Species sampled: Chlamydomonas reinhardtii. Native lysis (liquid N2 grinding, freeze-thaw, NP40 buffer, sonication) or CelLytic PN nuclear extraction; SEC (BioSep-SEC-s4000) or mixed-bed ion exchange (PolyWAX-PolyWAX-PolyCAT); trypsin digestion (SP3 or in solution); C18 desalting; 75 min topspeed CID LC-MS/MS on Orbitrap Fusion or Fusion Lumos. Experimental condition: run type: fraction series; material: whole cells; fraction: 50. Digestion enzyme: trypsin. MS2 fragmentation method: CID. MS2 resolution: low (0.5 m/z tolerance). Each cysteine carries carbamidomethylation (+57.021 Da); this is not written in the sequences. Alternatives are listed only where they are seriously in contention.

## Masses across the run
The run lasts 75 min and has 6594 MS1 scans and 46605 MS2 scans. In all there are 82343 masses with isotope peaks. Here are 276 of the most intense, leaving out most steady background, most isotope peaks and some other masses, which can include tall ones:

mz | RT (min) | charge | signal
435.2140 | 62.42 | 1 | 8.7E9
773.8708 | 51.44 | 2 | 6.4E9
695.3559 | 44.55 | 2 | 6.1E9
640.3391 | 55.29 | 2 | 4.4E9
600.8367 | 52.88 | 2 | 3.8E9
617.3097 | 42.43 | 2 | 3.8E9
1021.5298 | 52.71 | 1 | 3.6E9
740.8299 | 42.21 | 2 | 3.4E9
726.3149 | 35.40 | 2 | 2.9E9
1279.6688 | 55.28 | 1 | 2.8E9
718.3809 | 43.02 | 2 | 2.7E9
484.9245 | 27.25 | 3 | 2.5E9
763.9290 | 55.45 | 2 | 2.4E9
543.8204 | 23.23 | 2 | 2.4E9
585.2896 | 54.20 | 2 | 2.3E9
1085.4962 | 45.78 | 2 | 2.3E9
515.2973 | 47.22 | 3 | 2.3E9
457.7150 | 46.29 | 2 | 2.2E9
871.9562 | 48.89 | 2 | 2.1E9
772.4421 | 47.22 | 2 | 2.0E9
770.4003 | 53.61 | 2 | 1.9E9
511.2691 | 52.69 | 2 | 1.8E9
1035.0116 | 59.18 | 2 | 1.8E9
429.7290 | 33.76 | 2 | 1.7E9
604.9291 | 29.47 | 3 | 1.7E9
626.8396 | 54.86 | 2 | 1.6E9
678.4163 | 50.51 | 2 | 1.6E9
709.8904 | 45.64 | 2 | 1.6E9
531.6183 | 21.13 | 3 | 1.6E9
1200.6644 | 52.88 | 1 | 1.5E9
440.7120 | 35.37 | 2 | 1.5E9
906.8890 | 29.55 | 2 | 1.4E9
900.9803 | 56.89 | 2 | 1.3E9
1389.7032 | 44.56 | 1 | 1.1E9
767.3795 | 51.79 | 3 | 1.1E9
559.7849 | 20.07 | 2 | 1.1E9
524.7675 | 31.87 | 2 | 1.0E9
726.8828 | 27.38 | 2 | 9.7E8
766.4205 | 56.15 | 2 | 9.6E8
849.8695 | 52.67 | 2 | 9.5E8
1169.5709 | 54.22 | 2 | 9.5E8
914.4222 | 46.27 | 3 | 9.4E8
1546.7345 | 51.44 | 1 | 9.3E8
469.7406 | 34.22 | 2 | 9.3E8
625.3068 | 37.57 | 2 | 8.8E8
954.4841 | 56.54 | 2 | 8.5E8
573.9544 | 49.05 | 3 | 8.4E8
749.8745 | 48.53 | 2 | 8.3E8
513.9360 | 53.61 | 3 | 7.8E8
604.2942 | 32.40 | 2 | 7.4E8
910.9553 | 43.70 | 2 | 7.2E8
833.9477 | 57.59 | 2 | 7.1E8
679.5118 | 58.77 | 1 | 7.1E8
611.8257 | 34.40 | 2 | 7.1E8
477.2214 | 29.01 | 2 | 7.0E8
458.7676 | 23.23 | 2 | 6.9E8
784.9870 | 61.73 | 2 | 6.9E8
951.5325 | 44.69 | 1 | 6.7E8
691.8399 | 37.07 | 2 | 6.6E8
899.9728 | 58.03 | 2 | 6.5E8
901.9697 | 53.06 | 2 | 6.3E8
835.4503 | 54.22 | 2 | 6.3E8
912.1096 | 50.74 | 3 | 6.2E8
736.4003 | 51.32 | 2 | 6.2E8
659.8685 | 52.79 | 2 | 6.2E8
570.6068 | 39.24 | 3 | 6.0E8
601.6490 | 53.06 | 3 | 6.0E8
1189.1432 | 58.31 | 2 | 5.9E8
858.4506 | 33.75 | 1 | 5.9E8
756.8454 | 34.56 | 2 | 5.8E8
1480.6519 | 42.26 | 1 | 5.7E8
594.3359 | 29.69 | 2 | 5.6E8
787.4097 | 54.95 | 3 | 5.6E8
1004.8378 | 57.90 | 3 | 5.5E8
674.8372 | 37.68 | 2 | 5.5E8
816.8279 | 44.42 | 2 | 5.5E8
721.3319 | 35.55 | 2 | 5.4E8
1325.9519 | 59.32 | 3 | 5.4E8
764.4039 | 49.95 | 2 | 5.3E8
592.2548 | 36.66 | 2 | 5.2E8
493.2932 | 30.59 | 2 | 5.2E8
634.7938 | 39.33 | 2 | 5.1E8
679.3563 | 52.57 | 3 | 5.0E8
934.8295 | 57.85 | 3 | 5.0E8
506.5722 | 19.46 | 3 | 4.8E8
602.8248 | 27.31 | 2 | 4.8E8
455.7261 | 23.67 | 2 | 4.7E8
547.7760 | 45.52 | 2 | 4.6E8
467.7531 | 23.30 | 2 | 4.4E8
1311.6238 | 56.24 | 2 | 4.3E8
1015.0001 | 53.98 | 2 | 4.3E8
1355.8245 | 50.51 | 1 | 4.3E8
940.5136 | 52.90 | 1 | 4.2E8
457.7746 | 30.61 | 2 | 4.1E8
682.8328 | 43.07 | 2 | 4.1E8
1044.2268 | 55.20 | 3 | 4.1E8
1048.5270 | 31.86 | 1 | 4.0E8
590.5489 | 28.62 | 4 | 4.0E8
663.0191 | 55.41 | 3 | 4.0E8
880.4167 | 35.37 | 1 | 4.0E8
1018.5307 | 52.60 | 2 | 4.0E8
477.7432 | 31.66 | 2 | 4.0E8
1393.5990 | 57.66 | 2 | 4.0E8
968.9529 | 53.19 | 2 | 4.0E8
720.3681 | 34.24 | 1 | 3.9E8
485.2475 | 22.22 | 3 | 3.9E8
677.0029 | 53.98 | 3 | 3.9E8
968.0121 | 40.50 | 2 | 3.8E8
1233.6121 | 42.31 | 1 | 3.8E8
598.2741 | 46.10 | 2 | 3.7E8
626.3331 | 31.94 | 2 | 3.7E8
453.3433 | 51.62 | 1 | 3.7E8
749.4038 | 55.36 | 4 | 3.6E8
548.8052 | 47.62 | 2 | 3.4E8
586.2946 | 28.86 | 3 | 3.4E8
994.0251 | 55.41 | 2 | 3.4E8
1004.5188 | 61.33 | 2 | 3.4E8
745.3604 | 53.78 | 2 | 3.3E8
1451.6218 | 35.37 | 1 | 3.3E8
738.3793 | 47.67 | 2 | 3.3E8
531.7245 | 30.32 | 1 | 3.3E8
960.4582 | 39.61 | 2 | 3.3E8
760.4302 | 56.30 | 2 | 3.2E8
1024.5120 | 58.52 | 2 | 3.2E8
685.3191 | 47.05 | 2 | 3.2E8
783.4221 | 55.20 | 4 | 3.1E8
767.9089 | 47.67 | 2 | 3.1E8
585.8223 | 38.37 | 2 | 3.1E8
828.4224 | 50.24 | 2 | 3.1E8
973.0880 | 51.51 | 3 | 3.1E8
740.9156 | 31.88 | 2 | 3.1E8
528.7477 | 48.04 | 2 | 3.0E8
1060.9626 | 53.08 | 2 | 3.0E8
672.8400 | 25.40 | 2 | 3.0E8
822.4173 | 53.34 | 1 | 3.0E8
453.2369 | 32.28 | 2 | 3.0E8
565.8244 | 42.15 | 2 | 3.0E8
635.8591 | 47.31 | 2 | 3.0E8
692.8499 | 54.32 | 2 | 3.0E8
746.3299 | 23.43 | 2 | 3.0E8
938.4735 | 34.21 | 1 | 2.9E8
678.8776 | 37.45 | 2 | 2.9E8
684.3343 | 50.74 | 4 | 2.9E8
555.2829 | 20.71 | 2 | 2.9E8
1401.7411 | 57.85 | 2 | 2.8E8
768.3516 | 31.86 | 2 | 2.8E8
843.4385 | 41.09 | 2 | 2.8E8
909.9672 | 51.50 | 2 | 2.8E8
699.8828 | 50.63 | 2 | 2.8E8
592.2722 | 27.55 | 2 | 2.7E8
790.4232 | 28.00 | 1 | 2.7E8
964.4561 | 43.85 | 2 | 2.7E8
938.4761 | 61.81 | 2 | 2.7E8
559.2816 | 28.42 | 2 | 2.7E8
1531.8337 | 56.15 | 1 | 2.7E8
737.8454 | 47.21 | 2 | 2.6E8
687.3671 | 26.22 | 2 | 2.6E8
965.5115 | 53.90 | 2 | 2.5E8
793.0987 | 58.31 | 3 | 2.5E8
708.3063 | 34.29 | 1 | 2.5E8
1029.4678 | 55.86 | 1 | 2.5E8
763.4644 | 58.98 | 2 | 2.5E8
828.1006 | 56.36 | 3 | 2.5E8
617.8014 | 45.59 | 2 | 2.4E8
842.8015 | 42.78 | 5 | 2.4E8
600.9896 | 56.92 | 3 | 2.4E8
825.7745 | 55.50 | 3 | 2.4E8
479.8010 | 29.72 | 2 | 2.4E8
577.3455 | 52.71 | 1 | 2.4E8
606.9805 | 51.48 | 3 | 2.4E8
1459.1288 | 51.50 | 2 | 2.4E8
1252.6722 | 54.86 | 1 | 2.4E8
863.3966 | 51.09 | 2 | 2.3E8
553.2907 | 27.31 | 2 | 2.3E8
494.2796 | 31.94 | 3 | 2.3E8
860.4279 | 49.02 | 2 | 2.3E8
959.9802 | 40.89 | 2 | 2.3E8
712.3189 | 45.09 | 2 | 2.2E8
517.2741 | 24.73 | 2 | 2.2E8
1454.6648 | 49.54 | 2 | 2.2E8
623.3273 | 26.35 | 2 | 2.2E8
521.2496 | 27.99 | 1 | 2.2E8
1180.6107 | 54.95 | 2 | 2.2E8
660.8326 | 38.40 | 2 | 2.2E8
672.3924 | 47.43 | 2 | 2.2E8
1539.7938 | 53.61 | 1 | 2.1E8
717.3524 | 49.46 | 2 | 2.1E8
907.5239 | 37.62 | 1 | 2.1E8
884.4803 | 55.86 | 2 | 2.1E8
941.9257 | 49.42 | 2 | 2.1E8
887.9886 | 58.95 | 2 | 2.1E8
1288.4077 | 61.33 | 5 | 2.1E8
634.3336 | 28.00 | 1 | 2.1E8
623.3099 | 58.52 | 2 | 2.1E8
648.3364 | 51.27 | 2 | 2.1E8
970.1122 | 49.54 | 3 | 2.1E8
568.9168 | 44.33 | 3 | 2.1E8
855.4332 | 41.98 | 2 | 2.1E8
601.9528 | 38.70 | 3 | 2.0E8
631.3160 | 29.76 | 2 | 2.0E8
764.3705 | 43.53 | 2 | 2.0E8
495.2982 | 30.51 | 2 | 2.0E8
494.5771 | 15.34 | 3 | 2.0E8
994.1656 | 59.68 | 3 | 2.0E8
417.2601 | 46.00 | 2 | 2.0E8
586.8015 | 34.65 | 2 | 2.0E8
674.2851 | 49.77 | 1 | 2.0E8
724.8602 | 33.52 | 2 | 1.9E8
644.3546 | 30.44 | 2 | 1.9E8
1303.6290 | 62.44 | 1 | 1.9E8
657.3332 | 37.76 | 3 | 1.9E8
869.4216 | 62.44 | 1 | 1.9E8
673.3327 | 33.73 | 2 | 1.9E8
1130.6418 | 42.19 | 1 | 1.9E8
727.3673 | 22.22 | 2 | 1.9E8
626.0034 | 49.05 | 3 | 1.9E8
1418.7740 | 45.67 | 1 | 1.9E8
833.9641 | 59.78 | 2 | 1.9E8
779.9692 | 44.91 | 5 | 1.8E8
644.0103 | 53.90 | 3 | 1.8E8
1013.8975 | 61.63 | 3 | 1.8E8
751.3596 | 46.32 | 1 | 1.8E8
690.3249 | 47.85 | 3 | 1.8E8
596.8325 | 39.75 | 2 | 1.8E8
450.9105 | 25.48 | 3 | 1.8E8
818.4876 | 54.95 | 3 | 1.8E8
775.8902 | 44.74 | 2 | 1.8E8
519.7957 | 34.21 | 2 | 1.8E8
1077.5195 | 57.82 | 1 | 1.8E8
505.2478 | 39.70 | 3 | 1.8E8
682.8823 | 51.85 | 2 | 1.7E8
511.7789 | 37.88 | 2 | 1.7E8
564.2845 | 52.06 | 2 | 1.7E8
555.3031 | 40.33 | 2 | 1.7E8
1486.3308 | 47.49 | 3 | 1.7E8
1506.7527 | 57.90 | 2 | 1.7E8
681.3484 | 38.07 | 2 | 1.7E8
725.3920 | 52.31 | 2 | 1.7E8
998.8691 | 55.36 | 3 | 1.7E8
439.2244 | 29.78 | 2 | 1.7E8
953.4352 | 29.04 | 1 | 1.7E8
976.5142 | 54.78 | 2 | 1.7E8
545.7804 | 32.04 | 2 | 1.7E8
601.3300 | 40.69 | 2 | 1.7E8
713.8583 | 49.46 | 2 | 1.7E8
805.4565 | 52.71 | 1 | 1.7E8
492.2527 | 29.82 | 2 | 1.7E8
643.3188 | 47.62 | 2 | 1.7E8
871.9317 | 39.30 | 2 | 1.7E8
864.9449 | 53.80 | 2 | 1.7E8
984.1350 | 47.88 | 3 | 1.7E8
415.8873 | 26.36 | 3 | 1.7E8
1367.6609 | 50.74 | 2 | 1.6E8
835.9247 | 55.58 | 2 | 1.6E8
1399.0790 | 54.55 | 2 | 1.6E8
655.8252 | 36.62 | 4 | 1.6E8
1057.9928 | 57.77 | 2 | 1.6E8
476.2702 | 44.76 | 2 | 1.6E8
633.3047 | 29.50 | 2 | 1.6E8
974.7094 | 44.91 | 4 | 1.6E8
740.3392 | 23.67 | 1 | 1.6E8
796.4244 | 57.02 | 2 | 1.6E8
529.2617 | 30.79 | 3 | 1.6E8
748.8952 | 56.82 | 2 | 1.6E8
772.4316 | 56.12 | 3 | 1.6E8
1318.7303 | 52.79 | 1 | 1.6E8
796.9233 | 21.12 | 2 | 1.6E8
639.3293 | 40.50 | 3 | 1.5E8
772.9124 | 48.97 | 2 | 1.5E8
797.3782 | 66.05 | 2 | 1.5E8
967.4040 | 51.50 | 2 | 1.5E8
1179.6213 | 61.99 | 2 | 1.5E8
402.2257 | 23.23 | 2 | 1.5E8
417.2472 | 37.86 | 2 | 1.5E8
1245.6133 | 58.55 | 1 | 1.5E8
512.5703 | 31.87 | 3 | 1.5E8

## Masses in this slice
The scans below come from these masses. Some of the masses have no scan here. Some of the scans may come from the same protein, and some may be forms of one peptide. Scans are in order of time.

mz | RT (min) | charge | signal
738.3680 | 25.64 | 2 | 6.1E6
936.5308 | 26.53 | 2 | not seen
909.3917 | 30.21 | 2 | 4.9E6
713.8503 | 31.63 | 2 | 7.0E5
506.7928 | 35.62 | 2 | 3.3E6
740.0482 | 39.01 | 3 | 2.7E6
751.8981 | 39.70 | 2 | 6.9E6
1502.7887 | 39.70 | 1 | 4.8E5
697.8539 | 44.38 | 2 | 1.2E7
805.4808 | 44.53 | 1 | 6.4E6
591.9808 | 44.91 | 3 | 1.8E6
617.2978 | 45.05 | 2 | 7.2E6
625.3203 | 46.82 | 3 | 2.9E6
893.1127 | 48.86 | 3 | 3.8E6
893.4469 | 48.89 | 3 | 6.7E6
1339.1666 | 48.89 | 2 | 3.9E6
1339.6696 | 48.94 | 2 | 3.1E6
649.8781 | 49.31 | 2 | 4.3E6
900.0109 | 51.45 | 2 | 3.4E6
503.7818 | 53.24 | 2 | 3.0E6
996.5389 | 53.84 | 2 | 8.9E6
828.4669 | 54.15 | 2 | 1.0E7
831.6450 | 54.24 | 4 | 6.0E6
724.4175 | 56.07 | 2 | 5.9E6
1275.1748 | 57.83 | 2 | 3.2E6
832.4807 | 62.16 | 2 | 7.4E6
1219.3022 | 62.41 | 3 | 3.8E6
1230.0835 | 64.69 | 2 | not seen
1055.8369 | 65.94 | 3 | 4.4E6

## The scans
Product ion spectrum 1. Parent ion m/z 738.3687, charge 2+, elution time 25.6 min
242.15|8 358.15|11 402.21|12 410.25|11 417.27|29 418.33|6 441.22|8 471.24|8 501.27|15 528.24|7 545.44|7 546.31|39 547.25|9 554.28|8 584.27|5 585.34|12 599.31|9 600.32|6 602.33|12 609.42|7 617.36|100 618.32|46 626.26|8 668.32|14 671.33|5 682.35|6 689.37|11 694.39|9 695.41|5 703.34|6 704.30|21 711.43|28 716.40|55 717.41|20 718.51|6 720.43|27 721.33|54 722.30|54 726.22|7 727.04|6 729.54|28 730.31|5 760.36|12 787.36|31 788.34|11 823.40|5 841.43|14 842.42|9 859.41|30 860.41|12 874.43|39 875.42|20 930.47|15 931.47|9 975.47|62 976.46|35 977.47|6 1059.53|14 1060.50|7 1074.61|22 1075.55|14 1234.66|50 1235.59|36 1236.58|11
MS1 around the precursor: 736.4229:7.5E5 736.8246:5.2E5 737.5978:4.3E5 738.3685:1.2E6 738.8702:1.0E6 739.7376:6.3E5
Putative peptide: LQCVTSAVAENQR
Estimated probability: 99%
Protein: VWFA domain-containing protein (CHLRE_09g401900v5, A0A2K3DCR6)
Assigned peaks: 242.15 b2 | 402.21 b3 | 417.27 y3 | 418.33 y3 13C | 501.27 b4 | 528.24 y4-H2O | 546.31 y4 | 547.25 y4 13C | 584.27 b5-H2O | 585.34 b5-NH3 | 599.31 y5-H2O | 602.33 b5 | 617.36 y5 | 618.32 y5 13C | 671.33 b6-H2O | 689.37 b6 | 716.40 y6 | 717.41 y6 13C | 729.54 p-H2O²⁺ | 760.36 b7 | 787.36 y7 | 788.34 y7 13C | 841.43 b8-H2O | 859.41 b8 | 860.41 b8 13C | 874.43 y8 | 875.42 y8 13C | 930.47 b9 | 931.47 b9 13C | 975.47 y9 | 976.46 y9 13C | 1059.53 b10 | 1060.50 b10 13C | 1074.61 y10 | 1075.55 y10 13C | 1234.66 y11 | 1235.59 y11 13C

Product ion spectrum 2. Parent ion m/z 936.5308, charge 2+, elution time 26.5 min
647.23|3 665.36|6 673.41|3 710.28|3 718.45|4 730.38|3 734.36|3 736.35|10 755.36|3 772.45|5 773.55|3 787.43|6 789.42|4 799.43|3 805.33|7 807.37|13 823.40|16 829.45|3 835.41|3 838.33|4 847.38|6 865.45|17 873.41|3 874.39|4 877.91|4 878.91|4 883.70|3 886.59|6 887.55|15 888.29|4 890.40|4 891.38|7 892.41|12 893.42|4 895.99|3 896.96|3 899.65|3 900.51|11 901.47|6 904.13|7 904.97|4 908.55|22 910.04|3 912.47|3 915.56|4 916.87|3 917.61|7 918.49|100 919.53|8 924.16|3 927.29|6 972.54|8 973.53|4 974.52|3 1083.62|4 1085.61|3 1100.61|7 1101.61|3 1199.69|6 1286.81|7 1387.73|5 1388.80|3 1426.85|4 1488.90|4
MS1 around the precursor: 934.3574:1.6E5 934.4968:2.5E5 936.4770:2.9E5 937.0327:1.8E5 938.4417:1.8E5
Putative peptide: KAALTTSVQGQGGAGVTVVK
Estimated probability: 99%
Protein: VWFA domain-containing protein (CHLRE_09g401900v5, A0A2K3DCR6)
Assigned peaks: 730.38 y8 | 736.35 y16-H2O²⁺ or y16-NH3²⁺ | 755.36 b8-NH3 | 772.45 b8 | 773.55 b8 13C | 787.43 y9 | 900.51 b9 | 901.47 b9 13C | 915.56 y10 | 972.54 y11 | 973.53 y11 13C | 1083.62 y12-NH3 | 1085.61 b11 | 1100.61 y12 | 1101.61 y12 13C | 1387.73 y15 | 1388.80 y15 13C | 1426.85 b16 | 1488.90 y16

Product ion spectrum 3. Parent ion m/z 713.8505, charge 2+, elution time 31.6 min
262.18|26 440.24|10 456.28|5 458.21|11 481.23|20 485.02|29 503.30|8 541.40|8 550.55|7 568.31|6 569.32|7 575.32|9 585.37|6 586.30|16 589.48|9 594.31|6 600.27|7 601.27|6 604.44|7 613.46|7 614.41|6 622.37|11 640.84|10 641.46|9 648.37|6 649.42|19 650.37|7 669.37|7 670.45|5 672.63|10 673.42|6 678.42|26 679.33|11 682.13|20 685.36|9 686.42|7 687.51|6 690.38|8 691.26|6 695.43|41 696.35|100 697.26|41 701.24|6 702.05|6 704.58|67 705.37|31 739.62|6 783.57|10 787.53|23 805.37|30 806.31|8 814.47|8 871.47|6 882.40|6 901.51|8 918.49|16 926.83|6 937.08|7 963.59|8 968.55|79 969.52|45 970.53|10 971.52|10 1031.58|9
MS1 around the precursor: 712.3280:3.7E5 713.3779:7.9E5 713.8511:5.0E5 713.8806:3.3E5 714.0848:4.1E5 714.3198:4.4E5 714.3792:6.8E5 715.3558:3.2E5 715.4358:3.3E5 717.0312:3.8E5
Putative peptide: M(ox)TM(ox)LLTDTNNIK
Estimated probability: 90%
Protein: Lysine--tRNA ligase (CHLRE_03g160500v5, A8J7C8)
Assigned peaks: 481.23 a4 | 589.48 y5 | 594.31 a5 | 604.44 b5-H2O | 622.37 b5 | 805.37 y7 | 806.31 y7 13C | 901.51 y8-NH3 | 918.49 y8 | 1031.58 y9

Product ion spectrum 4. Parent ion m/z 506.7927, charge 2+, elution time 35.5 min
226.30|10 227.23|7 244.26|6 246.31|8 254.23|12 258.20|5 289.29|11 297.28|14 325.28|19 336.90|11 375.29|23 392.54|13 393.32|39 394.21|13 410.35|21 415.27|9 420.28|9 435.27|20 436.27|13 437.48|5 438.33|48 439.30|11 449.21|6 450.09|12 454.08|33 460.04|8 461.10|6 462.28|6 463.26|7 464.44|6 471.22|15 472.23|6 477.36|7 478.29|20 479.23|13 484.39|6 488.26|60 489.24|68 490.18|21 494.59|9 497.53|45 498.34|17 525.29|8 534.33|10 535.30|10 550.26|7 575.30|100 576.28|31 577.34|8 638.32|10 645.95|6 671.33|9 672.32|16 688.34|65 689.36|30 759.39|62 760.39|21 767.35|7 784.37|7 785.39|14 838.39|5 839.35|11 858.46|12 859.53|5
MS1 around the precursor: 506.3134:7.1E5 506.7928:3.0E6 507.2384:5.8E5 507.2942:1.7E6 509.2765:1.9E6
Putative peptide: GPVALSLEAR
Estimated probability: 99%
Protein: VWFA domain-containing protein (CHLRE_09g401900v5, A0A2K3DCR6)
Assigned peaks: 254.23 b3 | 325.28 b4 | 375.29 y3 | 420.28 b5-H2O | 438.33 b5 | 439.30 b5 13C | 471.22 y4-NH3 | 472.23 y4-NH3 13C | 478.29 y9²⁺ | 488.26 y4 | 497.53 p-H2O²⁺ | 525.29 b6 | 575.30 y5 | 576.28 y5 13C | 638.32 b7 | 671.33 y6-NH3 | 688.34 y6 | 689.36 y6 13C | 759.39 y7 | 760.39 y7 13C | 767.35 b8 | 838.39 b9 | 858.46 y8 | 859.53 y8 13C

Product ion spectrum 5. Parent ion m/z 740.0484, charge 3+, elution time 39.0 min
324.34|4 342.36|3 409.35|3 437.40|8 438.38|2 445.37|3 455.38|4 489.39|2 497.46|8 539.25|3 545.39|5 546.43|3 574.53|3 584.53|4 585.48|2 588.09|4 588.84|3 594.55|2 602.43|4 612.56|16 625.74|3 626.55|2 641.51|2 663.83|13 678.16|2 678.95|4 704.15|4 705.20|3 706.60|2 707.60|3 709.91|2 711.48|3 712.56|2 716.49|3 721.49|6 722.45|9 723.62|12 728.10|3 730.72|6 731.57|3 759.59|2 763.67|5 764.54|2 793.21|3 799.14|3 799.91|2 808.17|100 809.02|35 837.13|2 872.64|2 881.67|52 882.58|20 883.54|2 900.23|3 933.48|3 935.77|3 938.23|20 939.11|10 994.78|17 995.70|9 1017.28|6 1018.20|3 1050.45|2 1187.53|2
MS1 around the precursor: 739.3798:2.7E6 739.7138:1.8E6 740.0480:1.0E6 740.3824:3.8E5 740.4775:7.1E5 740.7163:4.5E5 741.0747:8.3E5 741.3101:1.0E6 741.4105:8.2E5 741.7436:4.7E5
Putative peptide: EVLLFPAMKPEEQGGKKEDA at M+2
Estimated probability: 99%
Protein: Lysine--tRNA ligase (CHLRE_03g160500v5, A8J7C8)
Assigned peaks: 342.36 b3 | 437.40 b4-H2O | 438.38 b4-H2O 13C | 455.38 b4 | 602.43 b5 | 663.83 y18³⁺ | 723.62 y13²⁺ | 759.59 y14²⁺ | 808.17 y15²⁺ | 881.67 y16²⁺ | 938.23 y17²⁺ | 994.78 y18²⁺ | 1187.53 y11

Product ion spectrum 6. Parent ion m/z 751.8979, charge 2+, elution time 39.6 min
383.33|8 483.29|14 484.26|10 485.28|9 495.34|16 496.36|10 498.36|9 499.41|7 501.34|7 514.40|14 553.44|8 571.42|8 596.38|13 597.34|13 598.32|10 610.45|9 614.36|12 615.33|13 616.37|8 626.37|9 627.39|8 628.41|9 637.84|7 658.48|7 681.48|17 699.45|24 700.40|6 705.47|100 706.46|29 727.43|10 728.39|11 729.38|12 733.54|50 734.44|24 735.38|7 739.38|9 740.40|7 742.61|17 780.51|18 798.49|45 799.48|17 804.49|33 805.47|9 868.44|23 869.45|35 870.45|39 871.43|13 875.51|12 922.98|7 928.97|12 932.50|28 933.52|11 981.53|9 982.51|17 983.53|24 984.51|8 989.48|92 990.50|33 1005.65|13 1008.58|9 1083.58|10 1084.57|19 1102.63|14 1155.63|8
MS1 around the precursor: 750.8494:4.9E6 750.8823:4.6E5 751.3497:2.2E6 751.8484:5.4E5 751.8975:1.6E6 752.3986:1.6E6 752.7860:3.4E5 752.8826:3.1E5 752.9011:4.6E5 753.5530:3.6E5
Putative peptide: EVTALGGAVPISCTK
Estimated probability: 99%
Protein: VWFA domain-containing protein (CHLRE_09g401900v5, A0A2K3DCR6)
Assigned peaks: 383.33 b4-H2O | 495.34 y4 or y10²⁺ | 514.40 b5 | 553.44 b6-H2O | 571.42 b6 | 610.45 b7-H2O | 628.41 b7 | 637.84 y13²⁺ | 681.48 b8-H2O | 699.45 b8 | 700.40 b8 13C | 705.47 y6 | 706.46 y6 13C | 780.51 b9-H2O | 798.49 b9 | 799.48 b9 13C | 804.49 y7 | 805.47 y7 13C | 875.51 y8 | 932.50 y9 | 933.52 y9 13C | 989.48 y10 | 990.50 y10 13C | 1008.58 b11 | 1102.63 y11 | 1155.63 y12-H2O

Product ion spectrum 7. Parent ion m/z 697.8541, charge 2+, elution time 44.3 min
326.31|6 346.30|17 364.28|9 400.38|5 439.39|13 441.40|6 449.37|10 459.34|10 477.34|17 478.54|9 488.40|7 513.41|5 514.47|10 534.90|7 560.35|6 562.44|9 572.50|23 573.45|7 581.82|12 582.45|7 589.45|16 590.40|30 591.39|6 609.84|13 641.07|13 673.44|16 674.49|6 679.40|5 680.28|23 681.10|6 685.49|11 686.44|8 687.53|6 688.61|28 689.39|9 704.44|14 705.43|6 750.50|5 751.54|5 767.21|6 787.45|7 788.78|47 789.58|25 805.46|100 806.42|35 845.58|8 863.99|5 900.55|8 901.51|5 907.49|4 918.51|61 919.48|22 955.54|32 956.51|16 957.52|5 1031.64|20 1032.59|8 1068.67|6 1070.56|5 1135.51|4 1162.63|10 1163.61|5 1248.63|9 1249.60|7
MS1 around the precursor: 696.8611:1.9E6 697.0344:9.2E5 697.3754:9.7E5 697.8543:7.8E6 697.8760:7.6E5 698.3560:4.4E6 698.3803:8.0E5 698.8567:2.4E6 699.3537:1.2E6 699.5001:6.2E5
Relative to scan 3, the neutral mass is about 31.99 Da lighter. Recurring here: scan 3's y5, y7, y8 and y9. Moved by the same mass: that scan's b5 to 590.40.
Putative peptide: MTMLLTDTNNIK
Estimated probability: 99%
Protein: Lysine--tRNA ligase (CHLRE_03g160500v5, A8J7C8)
Assigned peaks: 364.28 b3 | 449.37 a4 | 459.34 b4-H2O | 477.34 b4 | 488.40 y4 | 562.44 a5 | 572.50 b5-H2O or y5-NH3 | 581.82 y10²⁺ | 589.45 y5 | 590.40 b5 | 591.39 b5 13C | 673.44 b6-H2O | 674.49 b6-H2O 13C | 704.44 y6 | 705.43 y6 13C | 787.45 y7-H2O | 805.46 y7 | 900.55 y8-H2O | 907.49 b8 | 918.51 y8 | 919.48 y8 13C | 1031.64 y9 | 1032.59 y9 13C | 1135.51 b10 | 1162.63 y10 | 1163.61 y10 13C | 1248.63 b11 | 1249.60 b11 13C

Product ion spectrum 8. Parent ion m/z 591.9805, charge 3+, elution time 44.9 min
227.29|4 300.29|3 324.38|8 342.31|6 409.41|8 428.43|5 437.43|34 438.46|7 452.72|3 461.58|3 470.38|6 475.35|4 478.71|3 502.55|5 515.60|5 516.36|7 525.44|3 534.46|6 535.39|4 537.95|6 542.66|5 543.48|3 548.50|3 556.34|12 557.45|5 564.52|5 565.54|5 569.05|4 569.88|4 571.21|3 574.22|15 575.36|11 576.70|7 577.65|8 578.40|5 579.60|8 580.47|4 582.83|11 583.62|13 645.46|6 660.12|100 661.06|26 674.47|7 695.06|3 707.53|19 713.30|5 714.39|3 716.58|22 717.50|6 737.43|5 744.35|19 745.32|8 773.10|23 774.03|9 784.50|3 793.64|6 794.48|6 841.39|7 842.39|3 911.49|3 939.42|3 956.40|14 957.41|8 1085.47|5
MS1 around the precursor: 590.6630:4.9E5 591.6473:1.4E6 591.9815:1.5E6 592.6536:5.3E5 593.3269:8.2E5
Putative peptide: EVLLFPAMKPEEQGGK at M+1
Estimated probability: 45%
Other contenders: anything else (55%)
Protein: Lysine--tRNA ligase (CHLRE_03g160500v5, A8J7C8), if the peptide is right
Assigned peaks: 342.31 b3 | 537.95 y10²⁺ | 574.22 a5 | 577.65 y11-H2O²⁺ or y11-NH3²⁺ | 660.12 y12²⁺ | 707.53 y13-H2O²⁺ | 716.58 y13²⁺ | 744.35 y7 | 745.32 y7 13C | 773.10 y14²⁺

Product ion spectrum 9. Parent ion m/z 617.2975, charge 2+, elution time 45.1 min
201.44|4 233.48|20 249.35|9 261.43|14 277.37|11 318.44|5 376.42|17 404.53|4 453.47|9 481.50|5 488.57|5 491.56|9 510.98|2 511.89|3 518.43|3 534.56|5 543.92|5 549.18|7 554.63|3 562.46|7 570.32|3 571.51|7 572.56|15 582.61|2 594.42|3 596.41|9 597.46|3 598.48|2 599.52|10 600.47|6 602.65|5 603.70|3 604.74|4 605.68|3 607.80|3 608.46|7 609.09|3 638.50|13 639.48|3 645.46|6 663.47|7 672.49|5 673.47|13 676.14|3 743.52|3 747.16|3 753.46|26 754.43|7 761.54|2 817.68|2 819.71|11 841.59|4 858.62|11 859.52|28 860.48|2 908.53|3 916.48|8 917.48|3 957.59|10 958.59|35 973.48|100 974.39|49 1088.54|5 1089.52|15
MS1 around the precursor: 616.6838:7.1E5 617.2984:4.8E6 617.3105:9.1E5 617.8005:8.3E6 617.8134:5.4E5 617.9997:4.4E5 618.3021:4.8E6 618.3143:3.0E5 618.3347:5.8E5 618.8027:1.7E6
Putative peptide: FIGYDFSTGAR
Estimated probability: 99%
Protein: VWFA domain-containing protein (CHLRE_09g401900v5, A0A2K3DCR6)
Assigned peaks: 233.48 a2 | 261.43 b2 | 318.44 b3 | 404.53 y4 | 453.47 a4 | 481.50 b4 | 491.56 y5 | 543.92 y10²⁺ | 596.41 b5 | 597.46 b5 13C | 638.50 y6 | 639.48 y6 13C | 743.52 b6 | 753.46 y7 | 754.43 y7 13C | 916.48 y8 | 917.48 y8 13C | 973.48 y9 | 974.39 y9 13C

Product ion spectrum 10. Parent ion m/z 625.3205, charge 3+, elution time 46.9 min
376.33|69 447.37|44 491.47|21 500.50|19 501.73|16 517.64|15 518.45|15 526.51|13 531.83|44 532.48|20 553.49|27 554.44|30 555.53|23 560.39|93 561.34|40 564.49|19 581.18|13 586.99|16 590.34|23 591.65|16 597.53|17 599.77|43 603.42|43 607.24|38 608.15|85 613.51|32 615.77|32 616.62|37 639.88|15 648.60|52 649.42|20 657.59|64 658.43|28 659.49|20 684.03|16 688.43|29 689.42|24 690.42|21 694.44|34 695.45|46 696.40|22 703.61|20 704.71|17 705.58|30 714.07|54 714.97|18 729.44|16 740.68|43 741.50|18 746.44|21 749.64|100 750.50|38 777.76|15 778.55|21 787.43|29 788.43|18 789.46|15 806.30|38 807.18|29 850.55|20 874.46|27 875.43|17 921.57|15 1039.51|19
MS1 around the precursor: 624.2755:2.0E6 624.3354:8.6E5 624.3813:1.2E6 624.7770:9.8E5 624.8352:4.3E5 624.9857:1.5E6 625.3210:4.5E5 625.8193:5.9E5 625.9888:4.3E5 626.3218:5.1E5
Putative peptide: THVMMANTLQSVLAGGSR at M+1
Estimated probability: 99%
Protein: VWFA domain-containing protein (CHLRE_09g401900v5, A0A2K3DCR6)
Assigned peaks: 376.33 y4 | 447.37 y5 | 500.50 b9²⁺ | 560.39 y6 | 561.34 y6 13C | 564.49 b10²⁺ | 608.15 b11²⁺ | 657.59 b12²⁺ | 714.07 b13²⁺ | 729.44 y8-NH3 | 746.44 y8 | 749.64 b14²⁺ | 806.30 b16²⁺ | 874.46 y9 | 875.43 y9 13C

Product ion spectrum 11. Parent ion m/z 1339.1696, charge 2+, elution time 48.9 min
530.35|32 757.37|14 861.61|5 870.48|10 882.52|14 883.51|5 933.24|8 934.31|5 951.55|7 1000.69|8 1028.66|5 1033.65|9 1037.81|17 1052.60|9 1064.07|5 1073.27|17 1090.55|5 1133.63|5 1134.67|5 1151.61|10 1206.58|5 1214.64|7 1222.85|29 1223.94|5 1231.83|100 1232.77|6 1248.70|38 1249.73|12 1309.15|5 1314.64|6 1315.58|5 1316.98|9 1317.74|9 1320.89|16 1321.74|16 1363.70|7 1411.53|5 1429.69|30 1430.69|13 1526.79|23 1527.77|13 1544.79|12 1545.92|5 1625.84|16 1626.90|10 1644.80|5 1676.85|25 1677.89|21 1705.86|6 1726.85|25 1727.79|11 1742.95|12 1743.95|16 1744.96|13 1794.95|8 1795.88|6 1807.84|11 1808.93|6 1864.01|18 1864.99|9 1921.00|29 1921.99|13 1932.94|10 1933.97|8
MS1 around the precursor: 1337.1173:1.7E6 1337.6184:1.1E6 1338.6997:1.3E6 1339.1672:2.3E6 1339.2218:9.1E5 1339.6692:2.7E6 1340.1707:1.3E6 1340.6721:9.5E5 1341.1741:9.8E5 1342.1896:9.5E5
Putative peptide: TNPGYAPLHTVYDNTYINLPQASK
Estimated probability: 99%
Protein: VWFA domain-containing protein (CHLRE_09g401900v5, A0A2K3DCR6)
Assigned peaks: 530.35 y5 | 757.37 y7 | 870.48 y8 | 951.55 b9 | 1028.66 y18-H2O²⁺ | 1033.65 y9 | 1037.81 y18²⁺ | 1052.60 b10 | 1064.07 y19-H2O²⁺ | 1073.27 y19²⁺ | 1133.63 b11-H2O | 1151.61 b11 | 1222.85 b22²⁺ or y22-H2O²⁺ | 1231.83 y22²⁺ | 1248.70 y11 | 1249.73 y11 13C | 1314.64 b12 | 1315.58 b12 13C | 1363.70 y12 | 1429.69 b13 | 1430.69 b13 13C | 1526.79 y13 | 1527.77 y13 13C | 1625.84 y14 | 1626.90 y14 13C | 1644.80 b15 | 1726.85 y15 | 1727.79 y15 13C | 1807.84 b16 | 1808.93 b16 13C | 1864.01 y16 | 1864.99 y16 13C | 1921.00 b17 | 1921.99 b17 13C

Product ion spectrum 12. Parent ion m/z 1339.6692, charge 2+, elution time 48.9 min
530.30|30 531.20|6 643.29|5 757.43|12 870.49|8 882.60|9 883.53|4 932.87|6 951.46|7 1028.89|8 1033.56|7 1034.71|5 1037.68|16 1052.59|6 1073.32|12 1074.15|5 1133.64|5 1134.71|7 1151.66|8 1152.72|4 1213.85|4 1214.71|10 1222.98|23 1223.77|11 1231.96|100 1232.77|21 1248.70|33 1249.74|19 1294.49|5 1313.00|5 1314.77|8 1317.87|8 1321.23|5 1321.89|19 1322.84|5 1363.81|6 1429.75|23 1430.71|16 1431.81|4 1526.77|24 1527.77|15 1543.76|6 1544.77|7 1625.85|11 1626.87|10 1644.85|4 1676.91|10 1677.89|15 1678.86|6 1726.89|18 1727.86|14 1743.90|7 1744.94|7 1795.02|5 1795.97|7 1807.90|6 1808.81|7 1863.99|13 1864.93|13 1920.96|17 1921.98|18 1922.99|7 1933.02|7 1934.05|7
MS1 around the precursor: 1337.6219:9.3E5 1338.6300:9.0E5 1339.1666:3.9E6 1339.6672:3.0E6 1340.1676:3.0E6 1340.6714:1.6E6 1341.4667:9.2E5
Putative peptide: TNPGYAPLHTVYDNTYINLPQASK at M+1
Estimated probability: 99%
Protein: VWFA domain-containing protein (CHLRE_09g401900v5, A0A2K3DCR6)
Assigned peaks: 530.30 y5 | 531.20 y5 13C | 643.29 y6 | 757.43 y7 | 870.49 y8 | 951.46 b9 | 1033.56 y9 | 1034.71 y9 13C | 1037.68 y18²⁺ | 1052.59 b10 | 1073.32 y19²⁺ | 1133.64 b11-H2O | 1151.66 b11 | 1152.72 b11 13C | 1231.96 y22²⁺ | 1248.70 y11 | 1249.74 y11 13C | 1314.77 b12 | 1363.81 y12 | 1429.75 b13 | 1430.71 b13 13C | 1526.77 y13 | 1527.77 y13 13C | 1543.76 b14 | 1625.85 y14 | 1626.87 y14 13C | 1644.85 b15 | 1726.89 y15 | 1727.86 y15 13C | 1807.90 b16 | 1808.81 b16 13C | 1863.99 y16 | 1864.93 y16 13C | 1920.96 b17 | 1921.98 b17 13C

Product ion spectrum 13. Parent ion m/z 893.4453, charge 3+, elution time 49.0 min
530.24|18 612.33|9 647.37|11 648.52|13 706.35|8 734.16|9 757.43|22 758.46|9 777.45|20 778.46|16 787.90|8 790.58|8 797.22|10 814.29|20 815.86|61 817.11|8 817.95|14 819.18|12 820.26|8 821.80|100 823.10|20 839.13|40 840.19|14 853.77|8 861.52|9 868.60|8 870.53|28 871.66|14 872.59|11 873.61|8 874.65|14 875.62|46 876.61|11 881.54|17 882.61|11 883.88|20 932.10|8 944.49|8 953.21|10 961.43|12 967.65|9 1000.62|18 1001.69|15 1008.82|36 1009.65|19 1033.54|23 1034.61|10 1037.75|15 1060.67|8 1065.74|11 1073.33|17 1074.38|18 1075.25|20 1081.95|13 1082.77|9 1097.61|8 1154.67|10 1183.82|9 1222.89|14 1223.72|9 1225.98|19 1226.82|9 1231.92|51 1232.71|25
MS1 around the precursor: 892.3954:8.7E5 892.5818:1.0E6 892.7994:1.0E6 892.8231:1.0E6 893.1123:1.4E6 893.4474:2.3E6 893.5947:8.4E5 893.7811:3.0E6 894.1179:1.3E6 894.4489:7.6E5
Putative peptide: TNPGYAPLHTVYDNTYINLPQASK at M+1
Estimated probability: 60%
Other contenders: TNPGYAPLHTVYDN(deam)TYINLPQASK (15%); TN(deam)PGYAPLHTVYDNTYINLPQASK (10%); anything else (15%)
Protein: VWFA domain-containing protein (CHLRE_09g401900v5, A0A2K3DCR6)
Assigned peaks for the first candidate: 530.24 y5 | 706.35 b13-H2O²⁺ | 757.43 y7 | 758.46 y7 13C | 814.29 b8 | 821.80 y22³⁺ | 823.10 b15²⁺ | 870.53 y8 | 871.66 y8 13C | 961.43 b17²⁺ | 1033.54 y9 | 1034.61 y9 13C | 1037.75 y18²⁺ | 1154.67 y20²⁺ | 1231.92 y22²⁺

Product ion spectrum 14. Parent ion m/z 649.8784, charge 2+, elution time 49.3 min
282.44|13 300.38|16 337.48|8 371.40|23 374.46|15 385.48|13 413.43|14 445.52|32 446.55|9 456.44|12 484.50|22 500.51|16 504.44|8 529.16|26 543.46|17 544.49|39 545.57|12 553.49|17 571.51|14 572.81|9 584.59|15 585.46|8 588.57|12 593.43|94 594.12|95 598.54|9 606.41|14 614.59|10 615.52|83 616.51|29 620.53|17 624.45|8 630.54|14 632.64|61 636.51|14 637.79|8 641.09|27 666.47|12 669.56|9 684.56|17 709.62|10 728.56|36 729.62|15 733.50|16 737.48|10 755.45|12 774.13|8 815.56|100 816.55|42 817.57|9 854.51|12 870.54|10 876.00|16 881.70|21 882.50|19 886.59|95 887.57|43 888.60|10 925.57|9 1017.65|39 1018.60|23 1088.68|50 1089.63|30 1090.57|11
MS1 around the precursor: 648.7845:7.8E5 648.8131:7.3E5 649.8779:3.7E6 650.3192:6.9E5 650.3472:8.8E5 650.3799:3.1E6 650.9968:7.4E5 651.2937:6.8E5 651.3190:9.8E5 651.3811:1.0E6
Putative peptide: LPAMASIAVANIK
Estimated probability: 99%
Protein: VWFA domain-containing protein (CHLRE_09g401900v5, A0A2K3DCR6)
Assigned peaks: 374.46 y3 | 413.43 b4 | 445.52 y4 | 446.55 y4 13C | 456.44 a5 | 484.50 b5 | 544.49 y5 | 545.57 y5 13C | 571.51 b6 | 593.43 y12²⁺ | 615.52 y6 | 616.51 y6 13C | 641.09 p-H2O²⁺ | 666.47 b7-H2O | 684.56 b7 | 728.56 y7 | 729.62 y7 13C | 737.48 b8-H2O | 755.45 b8 | 815.56 y8 | 816.55 y8 13C | 854.51 b9 | 886.59 y9 | 887.57 y9 13C | 925.57 b10 | 1017.65 y10 | 1018.60 y10 13C | 1088.68 y11 | 1089.63 y11 13C

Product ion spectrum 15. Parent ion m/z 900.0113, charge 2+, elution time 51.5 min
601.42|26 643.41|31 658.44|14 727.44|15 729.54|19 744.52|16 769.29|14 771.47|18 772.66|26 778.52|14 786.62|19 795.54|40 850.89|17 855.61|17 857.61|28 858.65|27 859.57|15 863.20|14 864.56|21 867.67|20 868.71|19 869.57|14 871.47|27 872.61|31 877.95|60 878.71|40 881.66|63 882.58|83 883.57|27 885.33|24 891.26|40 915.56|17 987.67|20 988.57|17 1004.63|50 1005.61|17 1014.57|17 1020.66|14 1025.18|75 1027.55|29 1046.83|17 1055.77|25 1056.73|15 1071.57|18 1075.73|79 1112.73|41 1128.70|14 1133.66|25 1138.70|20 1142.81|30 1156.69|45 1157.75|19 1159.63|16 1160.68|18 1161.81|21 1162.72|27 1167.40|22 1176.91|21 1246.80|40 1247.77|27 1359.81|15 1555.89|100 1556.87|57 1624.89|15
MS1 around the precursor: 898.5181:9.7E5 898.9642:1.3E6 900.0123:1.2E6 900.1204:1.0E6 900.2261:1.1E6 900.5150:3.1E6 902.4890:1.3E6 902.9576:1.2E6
Putative peptide: SRPVILEFLTPGGGTVR
Estimated probability: 99%
Protein: VWFA domain-containing protein (CHLRE_09g401900v5, A0A2K3DCR6)
Assigned peaks: 643.41 y7 | 727.44 y8-NH3 | 744.52 y8 | 778.52 b7-NH3 | 795.54 b7 | 857.61 y9 | 891.26 p-H2O²⁺ | 1004.63 y10 | 1005.61 y10 13C | 1055.77 b9 | 1056.73 b9 13C | 1128.70 a10 | 1133.66 y11 | 1138.70 b10-H2O | 1156.69 b10 | 1157.75 b10 13C | 1246.80 y12 | 1247.77 y12 13C | 1359.81 y13 | 1555.89 y15 | 1556.87 y15 13C | 1624.89 b16

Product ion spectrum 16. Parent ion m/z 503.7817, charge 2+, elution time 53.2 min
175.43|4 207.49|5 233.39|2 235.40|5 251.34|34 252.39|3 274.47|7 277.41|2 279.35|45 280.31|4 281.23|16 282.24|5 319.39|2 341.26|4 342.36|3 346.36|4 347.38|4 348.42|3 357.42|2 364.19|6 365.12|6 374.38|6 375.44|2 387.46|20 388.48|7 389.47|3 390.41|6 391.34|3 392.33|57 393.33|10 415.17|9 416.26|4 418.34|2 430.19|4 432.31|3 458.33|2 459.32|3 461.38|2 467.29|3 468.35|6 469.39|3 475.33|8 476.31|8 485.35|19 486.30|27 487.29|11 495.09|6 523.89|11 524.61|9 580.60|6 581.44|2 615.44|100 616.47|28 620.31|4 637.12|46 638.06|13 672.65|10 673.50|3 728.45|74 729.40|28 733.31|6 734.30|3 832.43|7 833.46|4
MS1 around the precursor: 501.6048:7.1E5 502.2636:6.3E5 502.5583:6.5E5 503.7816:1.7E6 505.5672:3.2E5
Putative peptide: DYILDLVR
Estimated probability: 99%
Protein: VWFA domain-containing protein (CHLRE_09g401900v5, A0A2K3DCR6)
Assigned peaks: 175.43 y1 | 251.34 a2 | 274.47 y2 | 279.35 b2 | 374.38 b3-H2O | 387.46 y3 | 388.48 y3 13C | 392.33 b3 | 393.33 b3 13C | 485.35 y4-NH3 | 615.44 y5 | 616.47 y5 13C | 620.31 b5 | 728.45 y6 | 729.40 y6 13C | 832.43 b7 | 833.46 b7 13C

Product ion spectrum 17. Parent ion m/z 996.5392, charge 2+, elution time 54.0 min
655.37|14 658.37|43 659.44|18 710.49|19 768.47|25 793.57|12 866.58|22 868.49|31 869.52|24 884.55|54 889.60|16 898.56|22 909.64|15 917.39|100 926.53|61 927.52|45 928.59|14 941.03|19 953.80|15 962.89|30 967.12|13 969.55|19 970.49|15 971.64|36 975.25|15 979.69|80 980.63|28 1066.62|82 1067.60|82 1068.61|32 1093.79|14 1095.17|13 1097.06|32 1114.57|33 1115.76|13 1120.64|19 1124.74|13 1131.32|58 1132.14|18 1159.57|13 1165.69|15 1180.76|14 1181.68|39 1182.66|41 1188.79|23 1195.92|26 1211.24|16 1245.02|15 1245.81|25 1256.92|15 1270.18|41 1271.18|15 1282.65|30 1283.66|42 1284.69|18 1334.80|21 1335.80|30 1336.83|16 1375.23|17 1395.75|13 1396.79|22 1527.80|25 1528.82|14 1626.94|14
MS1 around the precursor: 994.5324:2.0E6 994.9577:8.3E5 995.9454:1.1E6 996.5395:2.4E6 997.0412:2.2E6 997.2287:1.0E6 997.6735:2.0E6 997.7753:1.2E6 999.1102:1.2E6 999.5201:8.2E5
Putative peptide: VPAVVMLTDPTPLPDADLK
Estimated probability: 90%
Protein: VWFA domain-containing protein (CHLRE_09g401900v5, A0A2K3DCR6)
Assigned peaks: 658.37 y6 | 659.44 y6 13C | 710.49 b7 | 793.57 b8-H2O | 868.49 y8 | 898.56 y17²⁺ or a9 | 926.53 b9 | 927.52 b9 13C | 969.55 y9 | 970.49 y9 13C | 1066.62 y10 | 1124.74 b11 | 1181.68 y11 | 1282.65 y12 | 1334.80 b13 | 1395.75 y13

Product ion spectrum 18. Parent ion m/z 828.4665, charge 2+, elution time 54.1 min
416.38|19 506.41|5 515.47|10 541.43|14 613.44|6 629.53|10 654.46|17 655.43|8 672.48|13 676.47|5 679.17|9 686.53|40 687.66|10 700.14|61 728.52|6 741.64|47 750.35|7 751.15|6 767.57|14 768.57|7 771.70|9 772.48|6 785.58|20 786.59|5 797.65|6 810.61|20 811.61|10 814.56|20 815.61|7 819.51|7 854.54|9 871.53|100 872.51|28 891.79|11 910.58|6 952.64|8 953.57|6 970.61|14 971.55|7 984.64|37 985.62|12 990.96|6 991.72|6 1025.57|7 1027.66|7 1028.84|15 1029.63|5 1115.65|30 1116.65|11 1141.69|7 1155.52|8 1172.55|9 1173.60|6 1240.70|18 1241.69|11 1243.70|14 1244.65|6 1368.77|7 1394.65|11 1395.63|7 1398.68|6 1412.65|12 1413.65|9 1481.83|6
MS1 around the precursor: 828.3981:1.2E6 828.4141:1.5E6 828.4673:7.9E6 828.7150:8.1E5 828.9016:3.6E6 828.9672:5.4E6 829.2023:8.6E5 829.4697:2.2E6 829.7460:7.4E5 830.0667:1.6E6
Putative peptide: LSVLQMIGQGNVQLR
Estimated probability: 99%
Protein: VWFA domain-containing protein (CHLRE_09g401900v5, A0A2K3DCR6)
Assigned peaks: 416.38 y3 | 515.47 y4 | 541.43 b5 | 629.53 y5 | 654.46 b6-H2O | 672.48 b6 | 679.17 y12²⁺ | 686.53 y6 | 687.66 y6 13C | 728.52 y13²⁺ | 767.57 b7-H2O | 785.58 b7 | 786.59 b7 13C | 797.65 y7-NH3 | 814.56 y7 | 815.61 y7 13C | 819.51 p-H2O²⁺ | 854.54 y8-NH3 | 871.53 y8 | 872.51 y8 13C | 952.64 b9-H2O | 970.61 b9 | 971.55 b9 13C | 984.64 y9 | 985.62 y9 13C | 1027.66 b10 | 1115.65 y10 | 1116.65 y10 13C | 1141.69 b11 | 1240.70 b12 | 1241.69 b12 13C | 1243.70 y11 | 1244.65 y11 13C | 1368.77 b13 | 1481.83 b14

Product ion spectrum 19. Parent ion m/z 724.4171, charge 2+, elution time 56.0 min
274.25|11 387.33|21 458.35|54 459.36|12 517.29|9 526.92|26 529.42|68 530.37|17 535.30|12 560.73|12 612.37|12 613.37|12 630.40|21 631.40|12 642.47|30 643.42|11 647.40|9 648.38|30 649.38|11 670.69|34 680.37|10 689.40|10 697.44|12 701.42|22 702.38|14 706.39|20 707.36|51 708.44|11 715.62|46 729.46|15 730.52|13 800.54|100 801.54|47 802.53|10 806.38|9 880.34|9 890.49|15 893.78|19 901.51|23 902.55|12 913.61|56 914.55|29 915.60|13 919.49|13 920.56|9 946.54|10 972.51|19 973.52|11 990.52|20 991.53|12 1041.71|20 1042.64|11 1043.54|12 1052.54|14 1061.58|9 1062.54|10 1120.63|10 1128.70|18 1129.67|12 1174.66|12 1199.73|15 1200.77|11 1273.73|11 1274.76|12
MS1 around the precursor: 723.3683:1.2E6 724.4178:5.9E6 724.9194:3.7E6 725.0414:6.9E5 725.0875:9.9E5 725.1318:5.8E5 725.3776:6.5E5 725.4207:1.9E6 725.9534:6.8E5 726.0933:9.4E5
Putative peptide: FTASQLASLAALVR
Estimated probability: 99%
Protein: VWFA domain-containing protein (CHLRE_09g401900v5, A0A2K3DCR6)
Assigned peaks: 274.25 y2 | 387.33 y3 | 458.35 y4 | 459.36 y4 13C | 517.29 b5-H2O | 529.42 y5 | 530.37 y5 13C | 535.30 b5 | 630.40 b6-H2O | 642.47 y6 | 643.42 y6 13C | 648.38 b6 | 649.38 b6 13C | 701.42 b7-H2O | 715.62 p-H2O²⁺ | 729.46 y7 | 800.54 y8 | 801.54 y8 13C | 806.38 b8 | 901.51 b9-H2O | 902.55 b9-H2O 13C | 913.61 y9 | 914.55 y9 13C | 919.49 b9 | 920.56 b9 13C | 972.51 b10-H2O | 990.52 b10 | 991.53 b10 13C | 1041.71 y10 | 1042.64 y10 13C | 1043.54 b11-H2O | 1061.58 b11 | 1128.70 y11 | 1129.67 y11 13C | 1174.66 b12 | 1199.73 y12 | 1200.77 y12 13C | 1273.73 b13

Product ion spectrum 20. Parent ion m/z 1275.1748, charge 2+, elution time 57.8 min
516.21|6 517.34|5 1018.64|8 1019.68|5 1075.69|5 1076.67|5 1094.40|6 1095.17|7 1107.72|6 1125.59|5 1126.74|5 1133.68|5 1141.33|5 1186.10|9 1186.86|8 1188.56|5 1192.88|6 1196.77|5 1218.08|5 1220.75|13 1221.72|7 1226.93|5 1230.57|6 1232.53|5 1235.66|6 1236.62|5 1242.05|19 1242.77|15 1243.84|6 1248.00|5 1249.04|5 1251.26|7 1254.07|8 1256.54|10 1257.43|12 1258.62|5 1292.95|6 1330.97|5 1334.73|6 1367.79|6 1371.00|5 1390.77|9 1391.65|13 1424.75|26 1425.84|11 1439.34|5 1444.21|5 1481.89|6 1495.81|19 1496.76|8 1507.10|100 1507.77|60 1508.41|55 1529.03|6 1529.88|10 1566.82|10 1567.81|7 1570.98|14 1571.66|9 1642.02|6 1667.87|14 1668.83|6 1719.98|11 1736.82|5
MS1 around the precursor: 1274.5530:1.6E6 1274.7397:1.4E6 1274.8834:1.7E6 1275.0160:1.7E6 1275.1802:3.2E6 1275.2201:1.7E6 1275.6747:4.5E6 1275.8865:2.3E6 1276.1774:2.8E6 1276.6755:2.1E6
Putative peptide: ALIGAAGNTLTAAGFSDYSNLLGVPR
Estimated probability: 90%
Protein: VWFA domain-containing protein (CHLRE_09g401900v5, A0A2K3DCR6)
Assigned peaks: 1018.64 y9 | 1019.68 y9 13C | 1107.72 b13-H2O | 1125.59 b13 | 1126.74 y23²⁺ | 1133.68 y10 | 1220.75 y11 | 1221.72 y11 13C | 1367.79 y12 | 1424.75 y13 | 1425.84 y13 13C | 1495.81 y14 | 1496.76 y14 13C | 1566.82 y15 | 1567.81 y15 13C | 1667.87 y16 | 1668.83 y16 13C

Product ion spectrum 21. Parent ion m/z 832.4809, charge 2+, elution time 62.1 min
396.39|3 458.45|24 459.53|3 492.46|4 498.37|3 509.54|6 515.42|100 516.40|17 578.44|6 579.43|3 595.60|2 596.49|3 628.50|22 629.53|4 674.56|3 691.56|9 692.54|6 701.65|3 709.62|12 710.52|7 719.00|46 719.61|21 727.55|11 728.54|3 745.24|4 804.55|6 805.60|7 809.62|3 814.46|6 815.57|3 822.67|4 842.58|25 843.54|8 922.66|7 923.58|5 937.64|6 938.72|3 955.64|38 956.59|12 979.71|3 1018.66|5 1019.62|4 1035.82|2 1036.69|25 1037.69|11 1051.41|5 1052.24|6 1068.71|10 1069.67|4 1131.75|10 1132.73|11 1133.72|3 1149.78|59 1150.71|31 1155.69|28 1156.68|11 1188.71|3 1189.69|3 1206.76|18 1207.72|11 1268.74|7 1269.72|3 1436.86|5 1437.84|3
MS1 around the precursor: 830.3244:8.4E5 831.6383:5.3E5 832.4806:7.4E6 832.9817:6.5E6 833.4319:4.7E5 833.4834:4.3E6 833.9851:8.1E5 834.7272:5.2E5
Putative peptide: LNPALSILDVLGPWR
Estimated probability: 99%
Protein: VWFA domain-containing protein (CHLRE_09g401900v5, A0A2K3DCR6)
Assigned peaks: 396.39 b4 | 458.45 y3 | 459.53 y3 13C | 492.46 b5-NH3 | 498.37 y4-NH3 | 509.54 b5 | 515.42 y4 | 516.40 y4 13C | 596.49 b6 | 628.50 y5 | 629.53 y5 13C | 691.56 b7-H2O | 709.62 b7 | 719.00 y13²⁺ | 727.55 y6 | 728.54 y6 13C | 804.55 b8-H2O | 805.60 b8-NH3 | 822.67 b8 | 842.58 y7 | 843.54 y7 13C | 955.64 y8 | 956.59 y8 13C | 1018.66 b10-H2O | 1036.69 b10 | 1037.69 b10 13C | 1068.71 y9 | 1069.67 y9 13C | 1131.75 b11-H2O | 1132.73 b11-NH3 | 1133.72 b11-NH3 13C | 1149.78 b11 | 1150.71 b11 13C | 1155.69 y10 | 1156.68 y10 13C | 1188.71 b12-H2O | 1206.76 b12 | 1207.72 b12 13C | 1268.74 y11 | 1269.72 y11 13C | 1436.86 y13 | 1437.84 y13 13C

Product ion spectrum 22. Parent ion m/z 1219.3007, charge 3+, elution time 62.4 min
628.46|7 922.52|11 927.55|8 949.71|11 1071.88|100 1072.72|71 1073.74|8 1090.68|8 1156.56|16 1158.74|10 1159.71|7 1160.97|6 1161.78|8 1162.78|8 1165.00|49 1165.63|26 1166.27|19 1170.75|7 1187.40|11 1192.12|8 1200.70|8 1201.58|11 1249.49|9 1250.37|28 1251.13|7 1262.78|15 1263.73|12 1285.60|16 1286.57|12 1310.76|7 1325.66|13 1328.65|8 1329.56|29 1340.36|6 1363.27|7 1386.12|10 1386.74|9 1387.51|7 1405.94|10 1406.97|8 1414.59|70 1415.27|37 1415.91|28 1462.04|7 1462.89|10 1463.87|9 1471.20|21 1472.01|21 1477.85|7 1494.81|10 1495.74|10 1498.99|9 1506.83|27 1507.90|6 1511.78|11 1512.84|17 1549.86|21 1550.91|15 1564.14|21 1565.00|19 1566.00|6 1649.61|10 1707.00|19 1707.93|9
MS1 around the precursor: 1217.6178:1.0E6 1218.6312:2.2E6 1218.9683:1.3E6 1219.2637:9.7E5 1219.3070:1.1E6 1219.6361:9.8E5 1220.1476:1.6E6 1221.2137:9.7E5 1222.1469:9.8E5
Putative peptide: LQDGIDALGN(deam)SAGLWPFGGGVEGALVHVAFDTTLVR at M+2
Estimated probability: 80%
Other contenders: LQDGIDALGNSAGLWPFGGGVEGALVHVAFDTTLVR at M+3 (5%)
Protein: VWFA domain-containing protein (CHLRE_09g401900v5, A0A2K3DCR6)
Assigned peaks for the first candidate: 922.52 y8 | 949.71 y19²⁺ | 1071.88 y21²⁺ | 1156.56 b12 | 1158.74 y10 | 1159.71 y10 13C | 1165.00 y22²⁺ | 1249.49 y24²⁺ | 1285.60 y25²⁺ | 1328.65 y26²⁺ | 1386.12 y27²⁺ | 1405.94 y28-H2O²⁺ | 1414.59 y28²⁺ | 1471.20 y29²⁺ | 1494.81 b15-H2O | 1495.74 b15-NH3 | 1498.99 y14 | 1506.83 y30²⁺ | 1512.84 b15 | 1564.14 y31²⁺ | 1649.61 y33²⁺ | 1707.00 y34²⁺

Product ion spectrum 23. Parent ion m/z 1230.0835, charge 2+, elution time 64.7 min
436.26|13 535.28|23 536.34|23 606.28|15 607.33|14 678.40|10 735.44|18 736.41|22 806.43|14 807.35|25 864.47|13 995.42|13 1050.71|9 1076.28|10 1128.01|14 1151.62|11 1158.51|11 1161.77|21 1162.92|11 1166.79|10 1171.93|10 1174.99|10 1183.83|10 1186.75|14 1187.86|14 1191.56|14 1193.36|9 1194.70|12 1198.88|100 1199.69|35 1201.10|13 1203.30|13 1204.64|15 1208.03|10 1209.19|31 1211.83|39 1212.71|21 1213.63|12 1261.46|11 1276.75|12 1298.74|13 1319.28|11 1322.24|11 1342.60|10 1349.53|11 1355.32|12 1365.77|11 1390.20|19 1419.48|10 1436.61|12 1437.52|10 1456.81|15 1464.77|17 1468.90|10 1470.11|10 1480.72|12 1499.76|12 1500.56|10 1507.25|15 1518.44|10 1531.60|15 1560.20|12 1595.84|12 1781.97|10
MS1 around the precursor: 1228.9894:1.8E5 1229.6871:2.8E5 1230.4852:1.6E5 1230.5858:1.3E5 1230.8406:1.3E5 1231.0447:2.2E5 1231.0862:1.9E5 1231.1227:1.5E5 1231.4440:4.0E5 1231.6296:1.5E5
Putative peptide: (pyro)-QLVLVEGADAAEEGVMWEMSVGR
Estimated probability: 90%
Protein: VWFA domain-containing protein (CHLRE_09g401900v5, A0A2K3DCR6)
Assigned peaks: 536.34 b5 | 678.40 y6 | 864.47 y7 | 995.42 y8 | 1050.71 b11 | 1151.62 y10 | 1365.77 b14 | 1464.77 b15 | 1480.72 y13 | 1595.84 b16 | 1781.97 b17

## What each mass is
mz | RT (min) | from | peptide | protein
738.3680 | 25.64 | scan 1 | LQCVTSAVAENQR | VWFA domain-containing protein (A0A2K3DCR6)
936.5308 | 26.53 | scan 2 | KAALTTSVQGQGGAGVTVVK | VWFA domain-containing protein (A0A2K3DCR6)
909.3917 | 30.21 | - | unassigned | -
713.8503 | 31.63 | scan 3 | M(ox)TM(ox)LLTDTNNIK | Lysine--tRNA ligase (A8J7C8)
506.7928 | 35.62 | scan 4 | GPVALSLEAR | VWFA domain-containing protein (A0A2K3DCR6)
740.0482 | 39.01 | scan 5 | EVLLFPAMKPEEQGGKKEDA at M+2 | Lysine--tRNA ligase (A8J7C8)
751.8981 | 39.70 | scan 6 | EVTALGGAVPISCTK | VWFA domain-containing protein (A0A2K3DCR6)
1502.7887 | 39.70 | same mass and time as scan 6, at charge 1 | EVTALGGAVPISCTK | VWFA domain-containing protein (A0A2K3DCR6)
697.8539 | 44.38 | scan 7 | MTMLLTDTNNIK | Lysine--tRNA ligase (A8J7C8)
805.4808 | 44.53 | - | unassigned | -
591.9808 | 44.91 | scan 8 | EVLLFPAMKPEEQGGK at M+1 (only a guess) | Lysine--tRNA ligase (A8J7C8), if the peptide is right
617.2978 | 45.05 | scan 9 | FIGYDFSTGAR | VWFA domain-containing protein (A0A2K3DCR6)
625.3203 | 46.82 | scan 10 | THVMMANTLQSVLAGGSR at M+1 | VWFA domain-containing protein (A0A2K3DCR6)
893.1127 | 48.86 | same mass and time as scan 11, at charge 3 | TNPGYAPLHTVYDNTYINLPQASK | VWFA domain-containing protein (A0A2K3DCR6)
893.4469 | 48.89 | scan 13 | TNPGYAPLHTVYDNTYINLPQASK at M+1 (modification uncertain) | VWFA domain-containing protein (A0A2K3DCR6)
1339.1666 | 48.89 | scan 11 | TNPGYAPLHTVYDNTYINLPQASK | VWFA domain-containing protein (A0A2K3DCR6)
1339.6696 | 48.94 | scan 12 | TNPGYAPLHTVYDNTYINLPQASK at M+1 | VWFA domain-containing protein (A0A2K3DCR6)
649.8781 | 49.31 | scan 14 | LPAMASIAVANIK | VWFA domain-containing protein (A0A2K3DCR6)
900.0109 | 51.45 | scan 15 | SRPVILEFLTPGGGTVR | VWFA domain-containing protein (A0A2K3DCR6)
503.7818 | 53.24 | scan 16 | DYILDLVR | VWFA domain-containing protein (A0A2K3DCR6)
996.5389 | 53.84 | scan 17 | VPAVVMLTDPTPLPDADLK | VWFA domain-containing protein (A0A2K3DCR6)
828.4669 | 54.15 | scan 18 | LSVLQMIGQGNVQLR | VWFA domain-containing protein (A0A2K3DCR6)
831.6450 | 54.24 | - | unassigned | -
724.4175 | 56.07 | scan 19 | FTASQLASLAALVR | VWFA domain-containing protein (A0A2K3DCR6)
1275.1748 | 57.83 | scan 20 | ALIGAAGNTLTAAGFSDYSNLLGVPR | VWFA domain-containing protein (A0A2K3DCR6)
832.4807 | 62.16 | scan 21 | LNPALSILDVLGPWR | VWFA domain-containing protein (A0A2K3DCR6)
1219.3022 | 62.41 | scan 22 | LQDGIDALGN(deam)SAGLWPFGGGVEGALVHVAFDTTLVR at M+2 (uncertain) | VWFA domain-containing protein (A0A2K3DCR6)
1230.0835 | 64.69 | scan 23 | (pyro)-QLVLVEGADAAEEGVMWEMSVGR | VWFA domain-containing protein (A0A2K3DCR6)
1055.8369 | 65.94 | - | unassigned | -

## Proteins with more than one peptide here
- Scans 1, 2, 4, 6, 9, 10, 11, 12, 13, 14, 15, 16, 17, 18, 19, 20, 21, 22 and 23: 17 peptides of VWFA domain-containing protein (CHLRE_09g401900v5, A0A2K3DCR6). These scans cover residues 54-101, 290-336, 373-398, 419-441, 469-481, 516-534, 537-586, 618-630, 882-896, 907-921 and 944-971 of its 1276 residues.
- Scans 3, 5 and 7: 2 peptides of Lysine--tRNA ligase (CHLRE_03g160500v5, A8J7C8). These scans cover residues 560-591 of its 591 residues. Scan 8 may belong here too.